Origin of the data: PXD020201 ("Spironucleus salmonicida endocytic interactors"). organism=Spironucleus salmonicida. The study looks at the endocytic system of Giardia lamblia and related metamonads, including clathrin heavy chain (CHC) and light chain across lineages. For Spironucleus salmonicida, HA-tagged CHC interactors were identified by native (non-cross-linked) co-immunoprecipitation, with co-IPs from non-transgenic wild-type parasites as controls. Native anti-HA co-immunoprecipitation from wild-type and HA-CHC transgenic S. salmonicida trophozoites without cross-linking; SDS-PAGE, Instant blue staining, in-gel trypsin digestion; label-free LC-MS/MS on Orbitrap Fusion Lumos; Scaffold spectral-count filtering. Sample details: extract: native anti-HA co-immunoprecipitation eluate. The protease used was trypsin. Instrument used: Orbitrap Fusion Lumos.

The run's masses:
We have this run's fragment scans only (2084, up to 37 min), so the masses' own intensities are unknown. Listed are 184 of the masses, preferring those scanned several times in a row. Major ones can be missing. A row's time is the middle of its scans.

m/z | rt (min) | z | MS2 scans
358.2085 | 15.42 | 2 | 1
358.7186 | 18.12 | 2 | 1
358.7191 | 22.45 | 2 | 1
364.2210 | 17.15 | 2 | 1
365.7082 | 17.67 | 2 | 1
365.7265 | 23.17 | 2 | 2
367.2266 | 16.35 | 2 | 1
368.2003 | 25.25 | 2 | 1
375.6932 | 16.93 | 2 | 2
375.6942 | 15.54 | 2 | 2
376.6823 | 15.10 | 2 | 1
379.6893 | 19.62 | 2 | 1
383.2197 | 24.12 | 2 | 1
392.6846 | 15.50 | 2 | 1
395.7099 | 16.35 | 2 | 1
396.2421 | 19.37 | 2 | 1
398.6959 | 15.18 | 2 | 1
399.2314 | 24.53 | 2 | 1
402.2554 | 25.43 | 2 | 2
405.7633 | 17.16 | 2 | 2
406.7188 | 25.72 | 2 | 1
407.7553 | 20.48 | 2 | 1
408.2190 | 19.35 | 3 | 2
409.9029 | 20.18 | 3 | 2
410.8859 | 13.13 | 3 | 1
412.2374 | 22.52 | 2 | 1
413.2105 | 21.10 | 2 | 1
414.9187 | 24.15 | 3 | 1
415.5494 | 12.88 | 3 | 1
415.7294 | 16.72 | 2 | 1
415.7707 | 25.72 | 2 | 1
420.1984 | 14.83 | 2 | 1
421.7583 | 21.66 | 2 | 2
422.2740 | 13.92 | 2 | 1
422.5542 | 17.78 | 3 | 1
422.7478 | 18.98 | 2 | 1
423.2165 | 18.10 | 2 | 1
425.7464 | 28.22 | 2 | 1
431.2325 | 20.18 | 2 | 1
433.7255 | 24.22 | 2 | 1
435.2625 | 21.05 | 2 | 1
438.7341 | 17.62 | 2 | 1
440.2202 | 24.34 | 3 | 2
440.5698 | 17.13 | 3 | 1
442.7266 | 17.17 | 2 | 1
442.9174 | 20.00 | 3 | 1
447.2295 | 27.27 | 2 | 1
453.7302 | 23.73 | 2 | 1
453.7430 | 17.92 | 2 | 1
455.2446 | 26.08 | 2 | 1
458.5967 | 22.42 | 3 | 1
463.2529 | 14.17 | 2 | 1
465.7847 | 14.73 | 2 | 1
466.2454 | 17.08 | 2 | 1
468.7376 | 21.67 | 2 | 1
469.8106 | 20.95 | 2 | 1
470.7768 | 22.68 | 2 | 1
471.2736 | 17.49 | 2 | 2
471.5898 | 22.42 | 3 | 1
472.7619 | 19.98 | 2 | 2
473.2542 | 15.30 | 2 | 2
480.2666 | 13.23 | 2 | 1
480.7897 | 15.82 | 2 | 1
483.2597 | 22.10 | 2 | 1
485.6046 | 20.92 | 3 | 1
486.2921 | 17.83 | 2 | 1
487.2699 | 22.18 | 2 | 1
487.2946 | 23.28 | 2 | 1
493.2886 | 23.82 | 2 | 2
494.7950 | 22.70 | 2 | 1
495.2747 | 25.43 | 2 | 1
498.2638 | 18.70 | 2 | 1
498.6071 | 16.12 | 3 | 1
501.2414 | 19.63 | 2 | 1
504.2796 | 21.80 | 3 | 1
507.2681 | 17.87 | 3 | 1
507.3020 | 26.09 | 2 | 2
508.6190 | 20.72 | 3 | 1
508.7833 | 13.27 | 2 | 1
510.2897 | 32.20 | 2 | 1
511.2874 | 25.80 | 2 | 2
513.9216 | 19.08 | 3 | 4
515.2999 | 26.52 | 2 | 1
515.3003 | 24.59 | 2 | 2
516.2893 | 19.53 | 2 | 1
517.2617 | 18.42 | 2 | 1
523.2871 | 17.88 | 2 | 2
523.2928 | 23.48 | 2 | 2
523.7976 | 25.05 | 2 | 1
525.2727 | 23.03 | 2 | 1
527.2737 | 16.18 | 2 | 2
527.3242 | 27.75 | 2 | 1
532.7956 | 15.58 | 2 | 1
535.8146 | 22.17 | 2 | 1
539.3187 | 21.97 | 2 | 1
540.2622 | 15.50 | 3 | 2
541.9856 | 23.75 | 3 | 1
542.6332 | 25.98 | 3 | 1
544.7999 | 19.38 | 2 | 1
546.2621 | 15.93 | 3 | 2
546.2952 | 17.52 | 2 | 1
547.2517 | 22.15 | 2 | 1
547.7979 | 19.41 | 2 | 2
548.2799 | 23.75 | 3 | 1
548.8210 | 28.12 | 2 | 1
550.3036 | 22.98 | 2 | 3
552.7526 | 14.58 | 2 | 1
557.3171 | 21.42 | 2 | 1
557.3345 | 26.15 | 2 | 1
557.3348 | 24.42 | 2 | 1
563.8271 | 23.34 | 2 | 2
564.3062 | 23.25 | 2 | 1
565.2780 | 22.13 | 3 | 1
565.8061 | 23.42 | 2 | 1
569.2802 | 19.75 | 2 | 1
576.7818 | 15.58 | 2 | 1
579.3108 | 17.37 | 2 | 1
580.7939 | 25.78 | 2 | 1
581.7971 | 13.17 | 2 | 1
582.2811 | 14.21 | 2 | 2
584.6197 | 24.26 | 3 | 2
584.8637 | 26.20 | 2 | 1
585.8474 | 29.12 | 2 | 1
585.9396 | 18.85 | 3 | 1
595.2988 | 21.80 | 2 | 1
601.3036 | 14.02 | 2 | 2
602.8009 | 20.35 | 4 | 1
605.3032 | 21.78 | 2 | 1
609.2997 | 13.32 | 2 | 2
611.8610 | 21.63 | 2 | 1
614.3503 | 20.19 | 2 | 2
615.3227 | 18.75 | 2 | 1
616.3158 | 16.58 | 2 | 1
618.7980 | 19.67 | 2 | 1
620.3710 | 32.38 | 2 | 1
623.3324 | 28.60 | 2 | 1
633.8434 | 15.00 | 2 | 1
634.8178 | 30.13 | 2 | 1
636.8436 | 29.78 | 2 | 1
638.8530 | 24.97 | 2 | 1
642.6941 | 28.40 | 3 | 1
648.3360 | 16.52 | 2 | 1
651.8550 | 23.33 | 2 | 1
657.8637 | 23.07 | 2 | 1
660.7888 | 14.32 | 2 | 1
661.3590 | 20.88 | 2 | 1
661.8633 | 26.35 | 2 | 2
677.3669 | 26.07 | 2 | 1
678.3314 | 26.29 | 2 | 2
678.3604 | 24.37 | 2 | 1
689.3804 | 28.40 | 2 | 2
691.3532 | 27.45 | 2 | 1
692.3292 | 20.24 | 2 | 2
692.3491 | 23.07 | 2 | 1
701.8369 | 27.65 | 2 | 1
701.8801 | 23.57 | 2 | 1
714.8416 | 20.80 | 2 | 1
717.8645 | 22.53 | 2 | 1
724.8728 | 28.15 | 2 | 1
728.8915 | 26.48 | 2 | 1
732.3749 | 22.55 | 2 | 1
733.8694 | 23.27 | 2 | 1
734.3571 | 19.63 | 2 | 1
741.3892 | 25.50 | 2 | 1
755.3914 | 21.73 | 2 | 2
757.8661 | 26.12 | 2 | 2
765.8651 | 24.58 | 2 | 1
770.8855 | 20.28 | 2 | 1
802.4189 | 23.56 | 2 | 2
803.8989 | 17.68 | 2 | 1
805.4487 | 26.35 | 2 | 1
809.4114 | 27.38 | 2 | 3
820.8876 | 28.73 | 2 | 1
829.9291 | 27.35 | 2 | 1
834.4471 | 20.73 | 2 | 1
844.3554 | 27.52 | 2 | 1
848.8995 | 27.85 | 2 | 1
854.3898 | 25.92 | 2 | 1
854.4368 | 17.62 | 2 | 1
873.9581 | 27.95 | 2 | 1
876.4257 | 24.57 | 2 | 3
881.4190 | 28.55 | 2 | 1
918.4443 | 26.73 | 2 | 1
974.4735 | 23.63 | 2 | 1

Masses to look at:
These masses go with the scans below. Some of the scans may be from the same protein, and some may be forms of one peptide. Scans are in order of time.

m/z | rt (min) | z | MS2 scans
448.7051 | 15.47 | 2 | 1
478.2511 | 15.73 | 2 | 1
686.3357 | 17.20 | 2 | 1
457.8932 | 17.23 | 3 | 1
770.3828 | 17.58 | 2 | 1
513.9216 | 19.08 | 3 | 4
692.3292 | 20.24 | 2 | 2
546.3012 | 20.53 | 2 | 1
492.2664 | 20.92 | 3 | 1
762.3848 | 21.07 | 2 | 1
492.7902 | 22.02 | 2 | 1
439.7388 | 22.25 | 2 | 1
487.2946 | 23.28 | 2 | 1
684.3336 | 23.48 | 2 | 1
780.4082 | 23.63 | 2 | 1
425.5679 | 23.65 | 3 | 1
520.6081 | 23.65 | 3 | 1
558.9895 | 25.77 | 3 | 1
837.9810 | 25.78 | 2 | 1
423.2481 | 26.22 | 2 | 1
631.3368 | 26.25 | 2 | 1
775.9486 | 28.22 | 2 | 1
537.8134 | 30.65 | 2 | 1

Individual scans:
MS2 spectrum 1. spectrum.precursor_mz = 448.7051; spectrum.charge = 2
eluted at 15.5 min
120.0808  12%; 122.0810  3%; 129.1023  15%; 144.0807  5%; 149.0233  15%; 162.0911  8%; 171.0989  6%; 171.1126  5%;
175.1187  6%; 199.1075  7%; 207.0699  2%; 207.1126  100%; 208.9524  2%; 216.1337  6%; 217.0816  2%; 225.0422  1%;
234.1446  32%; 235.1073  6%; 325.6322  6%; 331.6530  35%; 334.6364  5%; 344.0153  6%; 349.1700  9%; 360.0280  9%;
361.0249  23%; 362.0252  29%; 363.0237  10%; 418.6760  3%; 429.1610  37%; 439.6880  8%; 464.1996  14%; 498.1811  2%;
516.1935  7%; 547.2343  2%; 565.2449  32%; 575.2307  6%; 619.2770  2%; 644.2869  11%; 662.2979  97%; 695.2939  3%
Likeliest peptide: SFPTDDSK
Confidence in the match: 99%
Annotation: a2 207.1126, y6 662.2979, int PTDD 429.1610, y6++ 331.6530, y2 234.1446, y5 565.2449, y1-H2O 129.1023, y4 464.1996, immonium F 120.0808, y6-H2O 644.2869, y3 349.1700, int PT 199.1075, int PTDDS 516.1935, b2 235.1073, y2-H2O 216.1337, int PT-CO 171.1126, int TD 217.0816, y5-H2O 547.2343

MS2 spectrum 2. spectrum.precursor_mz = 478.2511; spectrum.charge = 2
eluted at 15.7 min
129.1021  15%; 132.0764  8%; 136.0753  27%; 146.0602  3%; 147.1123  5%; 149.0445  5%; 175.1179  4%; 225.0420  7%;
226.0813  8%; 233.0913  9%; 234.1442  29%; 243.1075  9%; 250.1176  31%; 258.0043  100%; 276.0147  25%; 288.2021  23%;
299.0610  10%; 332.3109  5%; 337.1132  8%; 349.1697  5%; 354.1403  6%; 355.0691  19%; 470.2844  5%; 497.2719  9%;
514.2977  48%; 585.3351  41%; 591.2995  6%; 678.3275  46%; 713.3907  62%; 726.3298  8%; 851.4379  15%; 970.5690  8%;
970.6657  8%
Likeliest peptide: NQQAPELR
Confidence in the match: 99%
Annotation: y6 713.3907, y4 514.2977, y5 585.3351, y2 288.2021, b2 243.1075, y4-NH3 497.2719, b2-NH3 226.0813, b3-NH3 354.1403, y1 175.1179

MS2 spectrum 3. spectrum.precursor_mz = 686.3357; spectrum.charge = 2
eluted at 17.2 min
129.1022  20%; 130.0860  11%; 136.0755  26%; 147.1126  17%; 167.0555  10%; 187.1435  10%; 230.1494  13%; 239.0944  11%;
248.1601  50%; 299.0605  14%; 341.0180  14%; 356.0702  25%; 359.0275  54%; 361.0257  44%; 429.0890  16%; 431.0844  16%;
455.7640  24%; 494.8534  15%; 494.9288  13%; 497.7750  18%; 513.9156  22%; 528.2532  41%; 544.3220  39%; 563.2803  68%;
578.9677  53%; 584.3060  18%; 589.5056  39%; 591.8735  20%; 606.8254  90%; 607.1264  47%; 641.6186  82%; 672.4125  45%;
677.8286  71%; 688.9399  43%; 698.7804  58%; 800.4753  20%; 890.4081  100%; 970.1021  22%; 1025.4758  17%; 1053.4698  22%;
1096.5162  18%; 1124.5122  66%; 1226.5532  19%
Likeliest peptide: RENGAFSQYATK
Confidence in the match: 90%
Annotation: b8 890.4081, prec-NH3++ 677.8286, b10 1124.5122, y2 248.1601, b5 528.2532, immonium Y 136.0755, b9 1053.4698, y1-H2O 129.1022, a10 1096.5162, a9 1025.4758, y1 147.1126, y2-H2O 230.1494, y1-NH3 130.0860

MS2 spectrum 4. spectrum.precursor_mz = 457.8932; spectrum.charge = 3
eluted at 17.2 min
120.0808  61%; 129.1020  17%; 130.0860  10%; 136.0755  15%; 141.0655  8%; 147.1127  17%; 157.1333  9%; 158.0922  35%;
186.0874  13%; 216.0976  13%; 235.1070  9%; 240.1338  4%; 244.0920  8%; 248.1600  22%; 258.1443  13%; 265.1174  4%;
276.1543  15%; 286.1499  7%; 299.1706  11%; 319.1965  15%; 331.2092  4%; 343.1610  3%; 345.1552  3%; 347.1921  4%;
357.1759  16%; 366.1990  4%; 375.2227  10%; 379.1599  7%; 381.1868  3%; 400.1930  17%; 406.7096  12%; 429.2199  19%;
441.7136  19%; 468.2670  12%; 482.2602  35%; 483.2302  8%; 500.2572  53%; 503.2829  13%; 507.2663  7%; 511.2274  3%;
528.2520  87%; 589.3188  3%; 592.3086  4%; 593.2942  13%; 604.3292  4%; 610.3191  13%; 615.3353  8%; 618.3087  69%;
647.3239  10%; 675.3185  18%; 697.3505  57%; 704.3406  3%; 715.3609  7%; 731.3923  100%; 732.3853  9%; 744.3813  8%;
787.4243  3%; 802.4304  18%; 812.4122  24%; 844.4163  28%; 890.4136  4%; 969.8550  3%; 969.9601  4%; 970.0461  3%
The same neutral mass as scan 3, in a different charge state and at about the same time. Shared peaks include scan 3's b5, b8, y1 and y2.
Likeliest peptide: RENGAFSQYATK
Confidence in the match: 99%
Annotation: b5 528.2520, immonium F 120.0808, y6 697.3505, a5 500.2572, y4 482.2602, y7 844.4163, y2 248.1600, b6 675.3185, y1-H2O 129.1020, y1 147.1127, b3 400.1930, y3 319.1965, immonium Y 136.0755, y5-NH3 593.2942, y5 610.3191, int SQ 216.0976, a6 647.3239, y1-NH3 130.0860, int FS 235.1070, int EN 244.0920, int SQY 379.1599, b2 286.1499, b8 890.4136, y5-H2O 592.3086, b5-NH3 511.2274

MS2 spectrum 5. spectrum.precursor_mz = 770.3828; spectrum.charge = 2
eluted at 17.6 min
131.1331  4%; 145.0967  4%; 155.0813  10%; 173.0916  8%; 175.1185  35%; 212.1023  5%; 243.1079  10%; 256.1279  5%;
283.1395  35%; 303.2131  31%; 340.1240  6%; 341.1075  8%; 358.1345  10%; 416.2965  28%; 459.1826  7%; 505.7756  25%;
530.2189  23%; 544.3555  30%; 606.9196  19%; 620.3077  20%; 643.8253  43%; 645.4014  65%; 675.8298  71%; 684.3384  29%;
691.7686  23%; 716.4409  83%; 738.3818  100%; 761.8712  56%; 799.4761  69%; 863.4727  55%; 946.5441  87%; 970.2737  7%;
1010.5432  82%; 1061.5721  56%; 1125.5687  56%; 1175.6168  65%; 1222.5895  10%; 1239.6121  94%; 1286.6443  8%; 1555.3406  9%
Likeliest peptide: ATQNDFM[Oxidation]ATQLKR
Confidence in the match: 99%
Annotation: prec-CH4SO++ 738.3818, y10 1239.6121, y8-CH4SO 946.5441, y6 716.4409, y8 1010.5432, y11-NH3++ 675.8298, y7-CH4SO 799.4761, y5 645.4014, y10-CH4SO 1175.6168, y9-CH4SO 1061.5721, prec-NH3++ 761.8712, y9 1125.5687, y7 863.4727, y1 175.1185, b3-H2O 283.1395, y2 303.2131, y4 544.3555, y11++ 684.3384, y3 416.2965, y8++ 505.7756, b5 530.2189, y10++ 620.3077, b2-H2O 155.0813, int QND 358.1345, int QN 243.1079, y10-NH3 1222.5895, b2 173.0916, int TQND 459.1826, a2 145.0967

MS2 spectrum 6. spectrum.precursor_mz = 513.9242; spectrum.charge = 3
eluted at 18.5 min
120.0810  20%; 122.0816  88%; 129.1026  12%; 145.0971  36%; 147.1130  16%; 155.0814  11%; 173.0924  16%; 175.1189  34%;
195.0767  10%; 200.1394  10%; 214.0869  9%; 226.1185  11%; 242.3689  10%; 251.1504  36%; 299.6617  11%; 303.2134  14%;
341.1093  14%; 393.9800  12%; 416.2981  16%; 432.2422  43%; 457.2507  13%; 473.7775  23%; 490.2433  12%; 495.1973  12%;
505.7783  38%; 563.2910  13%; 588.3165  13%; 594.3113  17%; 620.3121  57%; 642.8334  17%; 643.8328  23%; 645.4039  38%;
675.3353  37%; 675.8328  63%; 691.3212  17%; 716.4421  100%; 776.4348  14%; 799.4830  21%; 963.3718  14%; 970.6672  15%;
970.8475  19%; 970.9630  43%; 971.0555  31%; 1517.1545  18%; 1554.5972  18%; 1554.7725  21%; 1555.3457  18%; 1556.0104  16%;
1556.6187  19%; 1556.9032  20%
Same neutral mass as scan 5, at another charge. The peaks in common include scan 5's b2, y1, y2, y3, y5, y6, y8++ and y10++.
Likeliest peptide: ATQNDFM[Oxidation]ATQLKR
Confidence in the match: 99%
Annotation: y6 716.4421, y11-NH3++ 675.8328, y10++ 620.3121, y7++ 432.2422, y8++ 505.7783, y5 645.4039, y11-H2O++ 675.3353, a2 145.0971, y1 175.1189, y8-CH4SO++ 473.7775, y7-CH4SO 799.4830, immonium F 120.0810, b2 173.0924, y3 416.2981, y2 303.2134, y9++ 563.2910, y10-CH4SO++ 588.3165, y12+++ 490.2433, b2-H2O 155.0814, y3-NH3++ 200.1394

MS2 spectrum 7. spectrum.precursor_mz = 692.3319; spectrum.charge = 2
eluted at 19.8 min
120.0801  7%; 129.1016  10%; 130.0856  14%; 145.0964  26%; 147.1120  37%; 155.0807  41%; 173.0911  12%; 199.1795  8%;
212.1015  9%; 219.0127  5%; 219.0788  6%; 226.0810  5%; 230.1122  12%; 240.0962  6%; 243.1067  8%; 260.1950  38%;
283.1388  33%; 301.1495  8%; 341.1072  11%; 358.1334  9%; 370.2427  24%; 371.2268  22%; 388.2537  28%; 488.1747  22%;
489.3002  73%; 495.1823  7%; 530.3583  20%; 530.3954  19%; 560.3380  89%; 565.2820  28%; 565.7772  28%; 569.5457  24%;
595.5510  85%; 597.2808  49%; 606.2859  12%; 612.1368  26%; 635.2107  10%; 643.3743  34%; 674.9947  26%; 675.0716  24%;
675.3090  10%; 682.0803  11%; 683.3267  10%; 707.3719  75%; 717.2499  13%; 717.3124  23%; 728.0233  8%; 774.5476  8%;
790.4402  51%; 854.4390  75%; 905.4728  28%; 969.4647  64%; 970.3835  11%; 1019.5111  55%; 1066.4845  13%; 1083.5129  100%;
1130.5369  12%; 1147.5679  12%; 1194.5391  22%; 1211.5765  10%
Compared with scan 6, this peptide measures about 156.10 Da lighter. Shared peaks include that scan's b2. Moved by the same mass: that scan's y2 to 147.1120 (y1 here), y3 to 260.1950 (y2 here), y5 to 489.3002 (y4 here), y6 to 560.3380 (y5 here).
Likeliest peptide: ATQNDFM[Oxidation]ATQLK
Confidence in the match: 99%
Annotation: y9 1083.5129, y5 560.3380, y6 707.3719, y7 854.4390, y4 489.3002, y8 969.4647, y9-CH4SO 1019.5111, y7-CH4SO 790.4402, y10-H2O++ 597.2808, b2-H2O 155.0807, y2 260.1950, y1 147.1120, y6-CH4SO 643.3743, b3-H2O 283.1388, y8-CH4SO 905.4728, y3 388.2537, a2 145.0964, y3-H2O 370.2427, y10-NH3 1194.5391, y3-NH3 371.2268, y1-NH3 130.0856, y9-NH3 1066.4845, int TQ 230.1122, y10-CH4SO 1147.5679, b2 173.0911, y10++ 606.2859, y10 1211.5765, y1-H2O 129.1016, prec-H2O++ 683.3267, int TQ-H2O 212.1015, int QND 358.1334, b3 301.1495, int QN 243.1067, immonium F 120.0801, int M[Oxidation]A 219.0788

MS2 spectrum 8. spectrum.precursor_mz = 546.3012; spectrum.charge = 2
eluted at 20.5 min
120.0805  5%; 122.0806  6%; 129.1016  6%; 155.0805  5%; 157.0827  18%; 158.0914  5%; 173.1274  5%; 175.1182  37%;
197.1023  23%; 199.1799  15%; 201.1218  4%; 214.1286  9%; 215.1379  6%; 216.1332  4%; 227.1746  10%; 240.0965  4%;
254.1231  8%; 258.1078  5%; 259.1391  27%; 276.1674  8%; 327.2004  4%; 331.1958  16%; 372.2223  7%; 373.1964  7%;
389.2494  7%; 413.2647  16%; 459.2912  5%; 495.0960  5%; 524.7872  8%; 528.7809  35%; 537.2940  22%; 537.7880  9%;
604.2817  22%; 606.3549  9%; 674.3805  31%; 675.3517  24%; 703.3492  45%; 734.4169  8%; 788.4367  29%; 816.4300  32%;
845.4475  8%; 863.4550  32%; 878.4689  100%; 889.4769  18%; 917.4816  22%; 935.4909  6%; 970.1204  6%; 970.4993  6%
Likeliest peptide: GRGFEGVITR
Confidence in the match: 99%
Annotation: y8 878.4689, b7 703.3492, y1 175.1182, b8 816.4300, y6 674.3805, a8 788.4367, y2-NH3 259.1391, a7 675.3517, b2-NH3 197.1023, b9 917.4816, prec-H2O++ 537.2940, b6 604.2817, b2 214.1286, prec-NH3++ 537.7880, b3-NH3 254.1231, y2 276.1674, y3 389.2494, y3-NH3 372.2223, int IT 215.1379, y1-NH3 158.0914, immonium F 120.0805
Likely interfering peptide: LLEQFKPSK (2+), giving b2 227.1746, y3 331.1958, y4 459.2912, y5 606.3549, y6 734.4169, y7 863.4550

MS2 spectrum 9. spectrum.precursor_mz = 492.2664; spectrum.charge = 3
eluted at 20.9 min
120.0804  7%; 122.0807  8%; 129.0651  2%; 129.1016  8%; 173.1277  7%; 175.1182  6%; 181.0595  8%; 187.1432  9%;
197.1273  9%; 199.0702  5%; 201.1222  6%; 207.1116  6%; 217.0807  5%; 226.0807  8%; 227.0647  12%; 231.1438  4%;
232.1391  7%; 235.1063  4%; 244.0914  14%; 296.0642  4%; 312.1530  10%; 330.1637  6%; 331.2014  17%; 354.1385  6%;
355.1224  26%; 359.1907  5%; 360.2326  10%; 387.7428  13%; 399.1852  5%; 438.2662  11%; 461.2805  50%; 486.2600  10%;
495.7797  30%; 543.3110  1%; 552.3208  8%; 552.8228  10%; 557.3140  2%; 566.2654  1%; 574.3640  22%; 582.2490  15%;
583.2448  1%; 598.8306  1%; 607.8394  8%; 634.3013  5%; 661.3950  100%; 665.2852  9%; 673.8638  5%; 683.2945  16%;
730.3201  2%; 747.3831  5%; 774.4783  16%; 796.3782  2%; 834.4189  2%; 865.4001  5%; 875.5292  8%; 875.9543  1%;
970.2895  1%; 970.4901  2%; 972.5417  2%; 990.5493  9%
Likeliest peptide: QDQIDTISITKGR
Confidence in the match: 99%
Annotation: y6 661.3950, y4 461.2805, y9++ 495.7797, b3-NH3 355.1224, y5 574.3640, y6++ 331.2014, y7 774.4783, b6-H2O 683.2945, b5-H2O 582.2490, b2 244.0914, y7++ 387.7428, b2-NH3 227.0647, y8++ 438.2662, prec-H2O+++ 486.2600, int IDT-H2O 312.1530, y10++ 13C 552.8228, y3 360.2326, y9 990.5493, y8 875.5292, y10++ 552.3208, y11-NH3++ 607.8394, b2-H2O 226.0807, int IS-CO 173.1277, y2 232.1391, b3-H2O 354.1385, int IS 201.1222, y1 175.1182, int IDT 330.1637, int DT 217.0807, y12++ 673.8638, int DT-H2O 199.0702, y4++ 231.1438, b7-H2O 796.3782, y9-H2O 972.5417, y10-H2O++ 543.3110
Likely interfering peptide: FSLTSSPDK (2+), giving b2 235.1063, y3 359.1907, y6 634.3013, y7 747.3831, y8 834.4189

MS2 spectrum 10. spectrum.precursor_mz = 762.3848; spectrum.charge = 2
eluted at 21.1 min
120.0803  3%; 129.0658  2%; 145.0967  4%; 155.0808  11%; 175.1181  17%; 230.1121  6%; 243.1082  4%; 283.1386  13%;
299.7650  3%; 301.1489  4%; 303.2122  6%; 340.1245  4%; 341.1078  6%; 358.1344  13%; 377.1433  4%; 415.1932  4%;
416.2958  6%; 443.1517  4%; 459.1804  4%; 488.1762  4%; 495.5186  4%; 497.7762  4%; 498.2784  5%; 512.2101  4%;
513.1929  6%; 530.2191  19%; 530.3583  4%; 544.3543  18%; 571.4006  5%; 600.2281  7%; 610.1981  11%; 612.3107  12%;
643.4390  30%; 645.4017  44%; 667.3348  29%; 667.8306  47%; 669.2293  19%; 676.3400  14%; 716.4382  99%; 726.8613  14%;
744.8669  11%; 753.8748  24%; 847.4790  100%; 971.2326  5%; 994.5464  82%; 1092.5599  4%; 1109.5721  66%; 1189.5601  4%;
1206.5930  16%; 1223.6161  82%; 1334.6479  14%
Compared with scan 6, this peptide measures about 16.00 Da lighter. Recurring here: that scan's y1, y2, y3, y5 and y6. Shifted by that mass, divided by the ion's charge: that scan's y8++ to 497.7762, y10++ to 612.3107.
Likeliest peptide: ATQNDFMATQLKR
Confidence in the match: 99%
Annotation: y7 847.4790, y6 716.4382, y8 994.5464, y10 1223.6161, y9 1109.5721, y11-NH3++ 667.8306, y5 645.4017, y11-H2O++ 667.3348, prec-NH3++ 753.8748, b5 530.2191, y4 544.3543, y1 175.1181, y10-NH3 1206.5930, y11++ 676.3400, y12++ 726.8613, y11-NH3 1334.6479, b3-H2O 283.1386, int QND 358.1344, y10++ 612.3107, b2-H2O 155.0808, int TQ 230.1121, b5-NH3 513.1929, y2 303.2122, y3 416.2958, y8++ 13C 498.2784, int TQND 459.1804, int NDF 377.1433, int QN 243.1082, y8++ 497.7762, b5-H2O 512.2101, a2 145.0967, b3 301.1489, b4 415.1932, immonium F 120.0803

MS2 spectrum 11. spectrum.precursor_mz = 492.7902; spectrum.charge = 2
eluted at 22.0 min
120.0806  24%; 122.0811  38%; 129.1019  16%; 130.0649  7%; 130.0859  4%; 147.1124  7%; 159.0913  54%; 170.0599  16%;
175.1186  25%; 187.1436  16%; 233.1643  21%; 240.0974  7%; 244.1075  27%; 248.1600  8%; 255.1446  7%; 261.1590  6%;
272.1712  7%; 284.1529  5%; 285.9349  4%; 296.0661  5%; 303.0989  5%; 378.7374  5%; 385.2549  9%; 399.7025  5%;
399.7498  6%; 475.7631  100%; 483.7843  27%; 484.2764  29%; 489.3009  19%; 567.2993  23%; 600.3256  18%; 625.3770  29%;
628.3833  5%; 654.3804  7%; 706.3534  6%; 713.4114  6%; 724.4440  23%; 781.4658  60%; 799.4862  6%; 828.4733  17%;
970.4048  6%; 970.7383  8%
Likeliest peptide: WGVTRLPR
Confidence in the match: 90%
Annotation: y7-NH3 781.4658, immonium W 159.0913, y5-NH3 625.3770, prec-NH3++ 484.2764, prec-H2O++ 483.7843, b2 244.1075, y1 175.1186, y6-NH3 724.4440, b5 600.3256, y3 385.2549, y2-NH3 255.1446, y2 272.1712, b6 713.4114, y7++ 399.7498

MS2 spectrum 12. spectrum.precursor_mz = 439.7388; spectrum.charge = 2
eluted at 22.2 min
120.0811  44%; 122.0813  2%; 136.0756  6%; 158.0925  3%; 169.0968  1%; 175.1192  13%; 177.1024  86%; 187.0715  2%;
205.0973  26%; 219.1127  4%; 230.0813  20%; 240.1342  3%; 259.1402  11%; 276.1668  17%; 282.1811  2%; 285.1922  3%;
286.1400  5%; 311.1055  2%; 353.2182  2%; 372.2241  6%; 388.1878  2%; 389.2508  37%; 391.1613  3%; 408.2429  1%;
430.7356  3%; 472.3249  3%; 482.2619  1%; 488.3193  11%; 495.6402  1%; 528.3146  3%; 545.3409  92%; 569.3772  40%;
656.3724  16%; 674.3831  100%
Against scan 8, the neutral mass is about 213.12 Da lighter. Shared peaks include scan 8's y1, y2, y3 and y6. Moved by the same mass: scan 8's b6 to 391.1613 (b4 here).
Likeliest peptide: GFEGVITR
Confidence in the match: 99%
Annotation: y6 674.3831, y5 545.3409, a2 177.1024, immonium F 120.0811, y3 389.2508, b2 205.0973, y2 276.1668, y6-H2O 656.3724, y1 175.1192, y4 488.3193, y2-NH3 259.1402, y3-NH3 372.2241, int EGV 286.1400, y5-NH3 528.3146, b4 391.1613, prec-H2O++ 430.7356, y1-NH3 158.0925, int EG 187.0715

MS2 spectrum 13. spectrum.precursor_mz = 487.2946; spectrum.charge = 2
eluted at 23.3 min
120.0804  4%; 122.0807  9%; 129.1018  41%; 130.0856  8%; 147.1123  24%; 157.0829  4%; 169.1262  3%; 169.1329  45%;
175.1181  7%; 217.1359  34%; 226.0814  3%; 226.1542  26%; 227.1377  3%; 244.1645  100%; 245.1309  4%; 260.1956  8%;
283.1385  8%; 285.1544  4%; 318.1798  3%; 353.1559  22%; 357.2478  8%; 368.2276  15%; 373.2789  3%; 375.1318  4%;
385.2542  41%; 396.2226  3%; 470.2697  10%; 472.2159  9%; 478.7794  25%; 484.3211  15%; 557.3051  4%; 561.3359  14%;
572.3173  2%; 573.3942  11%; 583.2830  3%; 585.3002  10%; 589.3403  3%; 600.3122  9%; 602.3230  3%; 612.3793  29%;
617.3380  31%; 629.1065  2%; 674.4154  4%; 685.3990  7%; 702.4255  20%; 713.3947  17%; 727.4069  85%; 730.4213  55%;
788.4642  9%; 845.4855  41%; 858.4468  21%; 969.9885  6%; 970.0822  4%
Likeliest peptide: KGNLGFLPK
Confidence in the match: 99%
Annotation: y2 244.1645, b7 730.4213, y1-H2O 129.1018, y8 845.4855, b6 617.3380, y2-H2O 226.1542, prec-NH3++ 478.7794, y1 147.1123, a7 702.4255, b7-NH3 713.3947, y5 561.3359, b5 470.2697, y7 788.4642, b6-NH3 600.3122, b3-NH3 283.1385, y3 357.2478, y1-NH3 130.0856, immonium F 120.0804, int GNL 285.1544, y6 674.4154, b4-NH3 396.2226, y2-NH3 227.1377, a6 589.3403, int LGF 318.1798

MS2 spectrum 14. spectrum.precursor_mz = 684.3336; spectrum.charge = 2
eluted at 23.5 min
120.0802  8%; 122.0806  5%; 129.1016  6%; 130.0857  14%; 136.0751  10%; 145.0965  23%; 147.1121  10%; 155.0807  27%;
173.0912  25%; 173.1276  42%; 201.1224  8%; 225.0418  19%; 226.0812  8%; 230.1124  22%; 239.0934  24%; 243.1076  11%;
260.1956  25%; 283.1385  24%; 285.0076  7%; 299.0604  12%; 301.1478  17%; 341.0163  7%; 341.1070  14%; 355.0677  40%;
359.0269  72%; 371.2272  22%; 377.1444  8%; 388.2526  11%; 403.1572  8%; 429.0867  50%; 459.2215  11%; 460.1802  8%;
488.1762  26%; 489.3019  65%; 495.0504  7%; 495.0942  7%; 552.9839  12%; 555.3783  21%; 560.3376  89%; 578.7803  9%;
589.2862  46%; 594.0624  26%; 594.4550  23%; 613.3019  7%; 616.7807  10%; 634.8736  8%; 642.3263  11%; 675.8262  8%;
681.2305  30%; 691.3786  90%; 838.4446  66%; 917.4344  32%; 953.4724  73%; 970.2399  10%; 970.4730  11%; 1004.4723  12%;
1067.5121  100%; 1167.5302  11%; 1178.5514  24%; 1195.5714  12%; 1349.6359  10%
Relative to scan 7, the neutral mass is about 16.00 Da lighter. Shared peaks include that scan's b2, b3, y1, y2, y3, y4 and y5. Shifted by that mass: scan 7's y6 to 691.3786, y7 to 838.4446, y8 to 953.4724, y9 to 1067.5121, y10 to 1195.5714.
Likeliest peptide: ATQNDFMATQLK
Confidence in the match: 99%
Annotation: y9 1067.5121, y6 691.3786, y5 560.3376, y8 953.4724, y7 838.4446, y4 489.3019, y10-H2O++ 589.2862, b2-H2O 155.0807, y2 260.1956, b2 173.0912, b3-H2O 283.1385, y10-NH3 1178.5514, a2 145.0965, y3-NH3 371.2272, int TQ 230.1124, b3 301.1478, y1-NH3 130.0857, y10 1195.5714, int QN 243.1076, y3 388.2526, y1 147.1121, int NDF 377.1444, immonium F 120.0802, y1-H2O 129.1016

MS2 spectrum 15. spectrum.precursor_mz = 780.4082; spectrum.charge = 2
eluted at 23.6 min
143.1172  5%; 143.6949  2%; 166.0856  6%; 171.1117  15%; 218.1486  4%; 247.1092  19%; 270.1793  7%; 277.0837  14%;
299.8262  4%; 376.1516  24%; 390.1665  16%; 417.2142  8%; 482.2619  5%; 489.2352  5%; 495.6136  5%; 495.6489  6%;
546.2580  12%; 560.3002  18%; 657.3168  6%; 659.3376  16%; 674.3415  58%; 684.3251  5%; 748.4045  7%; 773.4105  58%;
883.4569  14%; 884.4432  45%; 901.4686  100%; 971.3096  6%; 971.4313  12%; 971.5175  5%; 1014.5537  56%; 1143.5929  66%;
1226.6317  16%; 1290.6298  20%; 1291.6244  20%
Likeliest peptide: AVVM[Oxidation]EIQVNGGDIAK
Confidence in the match: 99%
Annotation: y9 901.4686, y11 1143.5929, y7 674.3415, y8 773.4105, y10 1014.5537, y9-NH3 884.4432, int VM[Oxidation]E 376.1516, y12 13C 1291.6244, y12 1290.6298, int VM[Oxidation] 247.1092, y6 560.3002, int M[Oxidation]EI 390.1665, b6 659.3376, y12-CH4SO 1226.6317, b2 171.1117, y9-H2O 883.4569, int M[Oxidation]E 277.0837, b5 546.2580, b4 417.2142, b3 270.1793, prec-CH4SO++ 748.4045, y7-NH3 657.3168, int VM[Oxidation]EI 489.2352, a2 143.1172, y2 218.1486

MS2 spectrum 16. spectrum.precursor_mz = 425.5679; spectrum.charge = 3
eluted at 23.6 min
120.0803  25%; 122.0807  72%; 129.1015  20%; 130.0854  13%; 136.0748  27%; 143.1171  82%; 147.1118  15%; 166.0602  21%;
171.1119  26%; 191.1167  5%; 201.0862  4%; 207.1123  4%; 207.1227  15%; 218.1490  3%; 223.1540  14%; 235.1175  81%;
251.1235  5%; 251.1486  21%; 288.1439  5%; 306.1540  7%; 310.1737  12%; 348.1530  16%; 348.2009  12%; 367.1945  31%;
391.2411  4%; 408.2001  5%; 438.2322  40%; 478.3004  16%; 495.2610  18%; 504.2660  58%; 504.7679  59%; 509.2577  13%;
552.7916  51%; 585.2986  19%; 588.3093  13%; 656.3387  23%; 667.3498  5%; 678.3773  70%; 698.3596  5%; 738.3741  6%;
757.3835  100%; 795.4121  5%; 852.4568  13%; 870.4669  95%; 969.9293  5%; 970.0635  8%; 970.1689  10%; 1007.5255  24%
Likeliest peptide: VAPHLTAFAGYK
Confidence in the match: 99%
Annotation: y7 757.3835, y8 870.4669, a2 143.1171, int PH 235.1175, y9++ 13C 504.7679, y9++ 504.2660, y10++ 552.7916, y4 438.2322, y3 367.1945, immonium Y 136.0748, b2 171.1119, immonium F 120.0803, y9 1007.5255, y6 656.3387, int HL 251.1486, y1-H2O 129.1015, y5 585.2986, y9-H2O++ 495.2610, y1 147.1118, int PH-CO 207.1227, int HL-CO 223.1540, y11++ 588.3093, y1-NH3 130.0854, y8-H2O 852.4568, y2 310.1737, int PHL 348.2009, int APH 306.1540, int PHLTAF 667.3498

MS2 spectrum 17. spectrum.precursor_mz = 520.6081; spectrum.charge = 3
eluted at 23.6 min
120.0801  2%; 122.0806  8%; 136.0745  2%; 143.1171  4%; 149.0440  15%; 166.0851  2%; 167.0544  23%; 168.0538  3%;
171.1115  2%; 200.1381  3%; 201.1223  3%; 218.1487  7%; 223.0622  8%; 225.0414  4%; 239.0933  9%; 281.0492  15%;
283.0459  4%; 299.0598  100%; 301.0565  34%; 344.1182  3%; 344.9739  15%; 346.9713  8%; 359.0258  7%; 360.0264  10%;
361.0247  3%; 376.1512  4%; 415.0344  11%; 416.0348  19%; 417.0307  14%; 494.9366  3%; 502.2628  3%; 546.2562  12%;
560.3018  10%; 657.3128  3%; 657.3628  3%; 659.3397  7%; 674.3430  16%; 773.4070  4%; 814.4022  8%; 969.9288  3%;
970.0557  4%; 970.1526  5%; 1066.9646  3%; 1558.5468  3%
Same neutral mass as scan 15, at another charge and at about the same time. Shared peaks include scan 15's b2, b5, b6, y2, y6, y7 and y8.
Likeliest peptide: AVVM[Oxidation]EIQVNGGDIAK
Confidence in the match: 99%
Annotation: y7 674.3430, b5 546.2562, y6 560.3018, b6 659.3397, y2 218.1487, y8 773.4070, a2 143.1171, y2-NH3 201.1223, y2-H2O 200.1381, y7-NH3 657.3128, b2 171.1115

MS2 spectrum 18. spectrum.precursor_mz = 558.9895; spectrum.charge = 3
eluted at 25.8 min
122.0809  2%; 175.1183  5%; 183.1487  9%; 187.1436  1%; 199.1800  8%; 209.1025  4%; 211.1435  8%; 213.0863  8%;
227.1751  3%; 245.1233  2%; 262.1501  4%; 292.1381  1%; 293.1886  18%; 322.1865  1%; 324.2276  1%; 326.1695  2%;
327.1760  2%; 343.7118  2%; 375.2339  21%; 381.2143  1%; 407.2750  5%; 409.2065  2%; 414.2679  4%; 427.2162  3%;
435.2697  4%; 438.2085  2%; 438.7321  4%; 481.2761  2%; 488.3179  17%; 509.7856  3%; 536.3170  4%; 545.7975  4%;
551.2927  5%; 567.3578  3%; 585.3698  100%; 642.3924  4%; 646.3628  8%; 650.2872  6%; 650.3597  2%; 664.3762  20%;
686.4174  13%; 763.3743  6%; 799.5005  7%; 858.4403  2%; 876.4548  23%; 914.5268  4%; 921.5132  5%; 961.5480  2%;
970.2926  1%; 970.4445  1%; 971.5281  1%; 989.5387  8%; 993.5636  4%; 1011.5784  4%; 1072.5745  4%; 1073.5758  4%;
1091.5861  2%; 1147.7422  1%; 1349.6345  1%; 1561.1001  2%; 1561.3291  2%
Likeliest peptide: ILAHTQPDLTPIISR
Confidence in the match: 99%
Annotation: y5 585.3698, b8 876.4548, y3 375.2339, b6 664.3762, y5++ 293.1886, y4 488.3179, y6 686.4174, int PI-CO 183.1487, int PD 213.0863, b6-H2O 646.3628, a2 199.1800, b9 989.5387, int PI 211.1435, y7 799.5005, y1 175.1183, a4 407.2750, b8++ 438.7321, b10-H2O 13C 1073.5758, b5 536.3170, y9 1011.5784, y8 914.5268, int AH 209.1025, b10++ 545.7975, y2 262.1501, b4 435.2697, b10-H2O 1072.5745, y9-H2O 993.5636, int PDLT 427.2162, b2 227.1751, y5-H2O 567.3578, b8-H2O 858.4403, y2-NH3 245.1233, int AHTQ 438.2085, y6++ 343.7118, a9 961.5480, int PDL 326.1695, b9-H2O 971.5281, int PII 324.2276, b7++ 381.2143, int LAH 322.1865

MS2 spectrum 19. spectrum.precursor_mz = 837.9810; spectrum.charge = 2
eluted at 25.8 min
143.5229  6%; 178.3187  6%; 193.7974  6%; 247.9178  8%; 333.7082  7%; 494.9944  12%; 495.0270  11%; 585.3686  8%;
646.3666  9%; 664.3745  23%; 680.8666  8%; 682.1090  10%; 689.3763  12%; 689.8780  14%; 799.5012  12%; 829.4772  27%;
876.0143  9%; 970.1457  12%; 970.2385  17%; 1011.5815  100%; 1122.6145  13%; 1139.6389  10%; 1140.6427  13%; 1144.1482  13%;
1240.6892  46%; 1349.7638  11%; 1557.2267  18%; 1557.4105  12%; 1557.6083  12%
Same neutral mass as scan 18, at another charge and at about the same time. Recurring here: scan 18's b6, y5, y7 and y9.
Likeliest peptide: ILAHTQPDLTPIISR
Confidence in the match: 90%
Annotation: y9 1011.5815, y11 1240.6892, b6 664.3745, y12++ 13C 689.8780, y10-NH3 1122.6145, y10 13C 1140.6427, y12++ 689.3763, y7 799.5012, y10 1139.6389, b6-H2O 646.3666, y12-NH3++ 680.8666, y5 585.3686

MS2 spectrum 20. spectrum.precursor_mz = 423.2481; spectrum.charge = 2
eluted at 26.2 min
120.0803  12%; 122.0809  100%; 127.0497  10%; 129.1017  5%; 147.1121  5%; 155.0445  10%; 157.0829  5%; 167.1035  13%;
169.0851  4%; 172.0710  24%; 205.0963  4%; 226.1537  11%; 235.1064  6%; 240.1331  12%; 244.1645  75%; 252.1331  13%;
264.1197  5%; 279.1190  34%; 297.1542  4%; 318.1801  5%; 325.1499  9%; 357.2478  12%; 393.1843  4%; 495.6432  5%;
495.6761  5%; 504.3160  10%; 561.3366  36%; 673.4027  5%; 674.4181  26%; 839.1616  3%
Compared with scan 13, this peptide measures about 128.09 Da lighter. Recurring here: that scan's y1, y2, y3, y5 and y6.
Likeliest peptide: GNLGFLPK
Confidence in the match: 99%
Annotation: y2 244.1645, y5 561.3366, y6 674.4181, b2 172.0710, immonium F 120.0803, y3 357.2478, y2-H2O 226.1537, y4 504.3160, b2-NH3 155.0445, b4-NH3 325.1499, int LGF 318.1801, y1 147.1121, y1-H2O 129.1017, int GF 205.0963

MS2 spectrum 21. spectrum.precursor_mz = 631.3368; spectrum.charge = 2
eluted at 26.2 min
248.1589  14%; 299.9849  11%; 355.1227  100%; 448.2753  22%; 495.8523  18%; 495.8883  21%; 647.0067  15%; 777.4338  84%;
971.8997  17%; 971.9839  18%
Relative to scan 9, the neutral mass is about 213.12 Da lighter. Shifted by that mass: that scan's y4 to 248.1589 (y2 here), y6 to 448.2753 (y4 here), y9 to 777.4338 (y7 here).
Likeliest peptide: QDQIDTISITK
Confidence in the match: 90%
Annotation: b3-NH3 355.1227, y7 777.4338, y4 448.2753, y2 248.1589

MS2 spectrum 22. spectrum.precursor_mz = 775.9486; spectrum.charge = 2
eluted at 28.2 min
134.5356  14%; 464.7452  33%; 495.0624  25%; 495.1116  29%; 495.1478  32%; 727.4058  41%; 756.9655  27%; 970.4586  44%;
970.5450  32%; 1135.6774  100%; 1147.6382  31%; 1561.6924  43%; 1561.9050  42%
Likeliest peptide: TVQSPLVVGSIPTPR
Confidence in the match: 60%
Annotation: y11 1135.6774, y7 727.4058

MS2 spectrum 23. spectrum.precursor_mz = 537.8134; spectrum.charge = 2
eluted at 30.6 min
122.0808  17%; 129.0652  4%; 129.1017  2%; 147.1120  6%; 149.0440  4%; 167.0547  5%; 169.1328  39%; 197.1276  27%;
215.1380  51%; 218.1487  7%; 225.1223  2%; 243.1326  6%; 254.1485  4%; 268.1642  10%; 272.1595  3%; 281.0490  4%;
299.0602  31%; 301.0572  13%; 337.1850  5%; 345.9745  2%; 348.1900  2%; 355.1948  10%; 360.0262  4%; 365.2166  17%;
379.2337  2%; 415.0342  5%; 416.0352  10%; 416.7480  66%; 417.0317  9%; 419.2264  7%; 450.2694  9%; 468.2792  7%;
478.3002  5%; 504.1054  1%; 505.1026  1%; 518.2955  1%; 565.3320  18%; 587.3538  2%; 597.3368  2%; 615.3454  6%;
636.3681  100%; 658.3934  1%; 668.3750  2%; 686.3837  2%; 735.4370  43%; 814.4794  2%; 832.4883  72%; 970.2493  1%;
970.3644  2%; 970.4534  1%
Likeliest peptide: EIPVASIFAK
Confidence in the match: 99%
Annotation: y6 636.3681, y8 832.4883, y8++ 416.7480, a2 215.1380, y7 735.4370, int PV-CO 169.1328, int PV 197.1276, y5 565.3320, y3 365.2166, int PVAS 355.1948, int PVA 268.1642, y2 218.1487, int ASIF 419.2264, int PVASI 468.2792, b2 243.1326, int PVASIF 615.3454, y1 147.1120, y4 478.3002, int ASI-H2O 254.1485, int ASI 272.1595, b2-H2O 225.1223, y1-H2O 129.1017, y8-H2O 814.4794, y3-NH3 348.1900

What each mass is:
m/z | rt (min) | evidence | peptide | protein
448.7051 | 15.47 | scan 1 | SFPTDDSK | Ribosomal protein L3 (V6LM36)
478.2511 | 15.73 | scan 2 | NQQAPELR | Transmembrane domain-containing protein (V6M638)
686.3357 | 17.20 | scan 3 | RENGAFSQYATK | Ribosomal protein L3 (V6LM36)
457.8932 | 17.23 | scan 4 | RENGAFSQYATK | Ribosomal protein L3 (V6LM36)
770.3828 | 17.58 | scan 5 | ATQNDFM[Oxidation]ATQLKR | Ribosomal protein L3 (V6LM36)
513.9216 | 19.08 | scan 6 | ATQNDFM[Oxidation]ATQLKR | Ribosomal protein L3 (V6LM36)
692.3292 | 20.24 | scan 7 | ATQNDFM[Oxidation]ATQLK | Ribosomal protein L3 (V6LM36)
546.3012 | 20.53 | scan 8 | GRGFEGVITR | Ribosomal protein L3 (V6LM36)
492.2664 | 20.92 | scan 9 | QDQIDTISITKGR | Ribosomal protein L3 (V6LM36)
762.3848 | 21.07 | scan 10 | ATQNDFMATQLKR | Ribosomal protein L3 (V6LM36)
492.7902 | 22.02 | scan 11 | WGVTRLPR | Ribosomal protein L3 (V6LM36)
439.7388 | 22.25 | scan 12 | GFEGVITR | Ribosomal protein L3 (V6LM36)
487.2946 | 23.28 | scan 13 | KGNLGFLPK | Ribosomal protein L3 (V6LM36)
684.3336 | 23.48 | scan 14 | ATQNDFMATQLK | Ribosomal protein L3 (V6LM36)
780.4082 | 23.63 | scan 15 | AVVM[Oxidation]EIQVNGGDIAK | Ribosomal protein L3 (V6LM36)
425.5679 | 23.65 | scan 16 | VAPHLTAFAGYK | Ribosomal protein L3 (V6LM36)
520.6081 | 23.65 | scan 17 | AVVM[Oxidation]EIQVNGGDIAK | Ribosomal protein L3 (V6LM36)
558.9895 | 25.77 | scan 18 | ILAHTQPDLTPIISR | Ribosomal protein L3 (V6LM36)
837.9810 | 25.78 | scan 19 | ILAHTQPDLTPIISR | Ribosomal protein L3 (V6LM36)
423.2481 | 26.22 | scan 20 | GNLGFLPK | Ribosomal protein L3 (V6LM36)
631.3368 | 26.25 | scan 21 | QDQIDTISITK | Ribosomal protein L3 (V6LM36)
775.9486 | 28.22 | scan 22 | TVQSPLVVGSIPTPR (uncertain) | Transmembrane domain-containing protein (V6M638), if the peptide is right
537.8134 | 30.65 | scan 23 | EIPVASIFAK | Ribosomal protein L3 (V6LM36)

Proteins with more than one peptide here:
- Scans 1, 3, 4, 5, 6, 7, 8, 9, 10, 11, 12, 13, 14, 15, 16, 17, 18, 19, 20, 21 and 23: 15 peptides of Ribosomal protein L3 (SS50377_14282, V6LM36). These scans cover residues 11-19, 31-50, 125-149, 159-173, 175-189 and 201-239 of its 383 residues.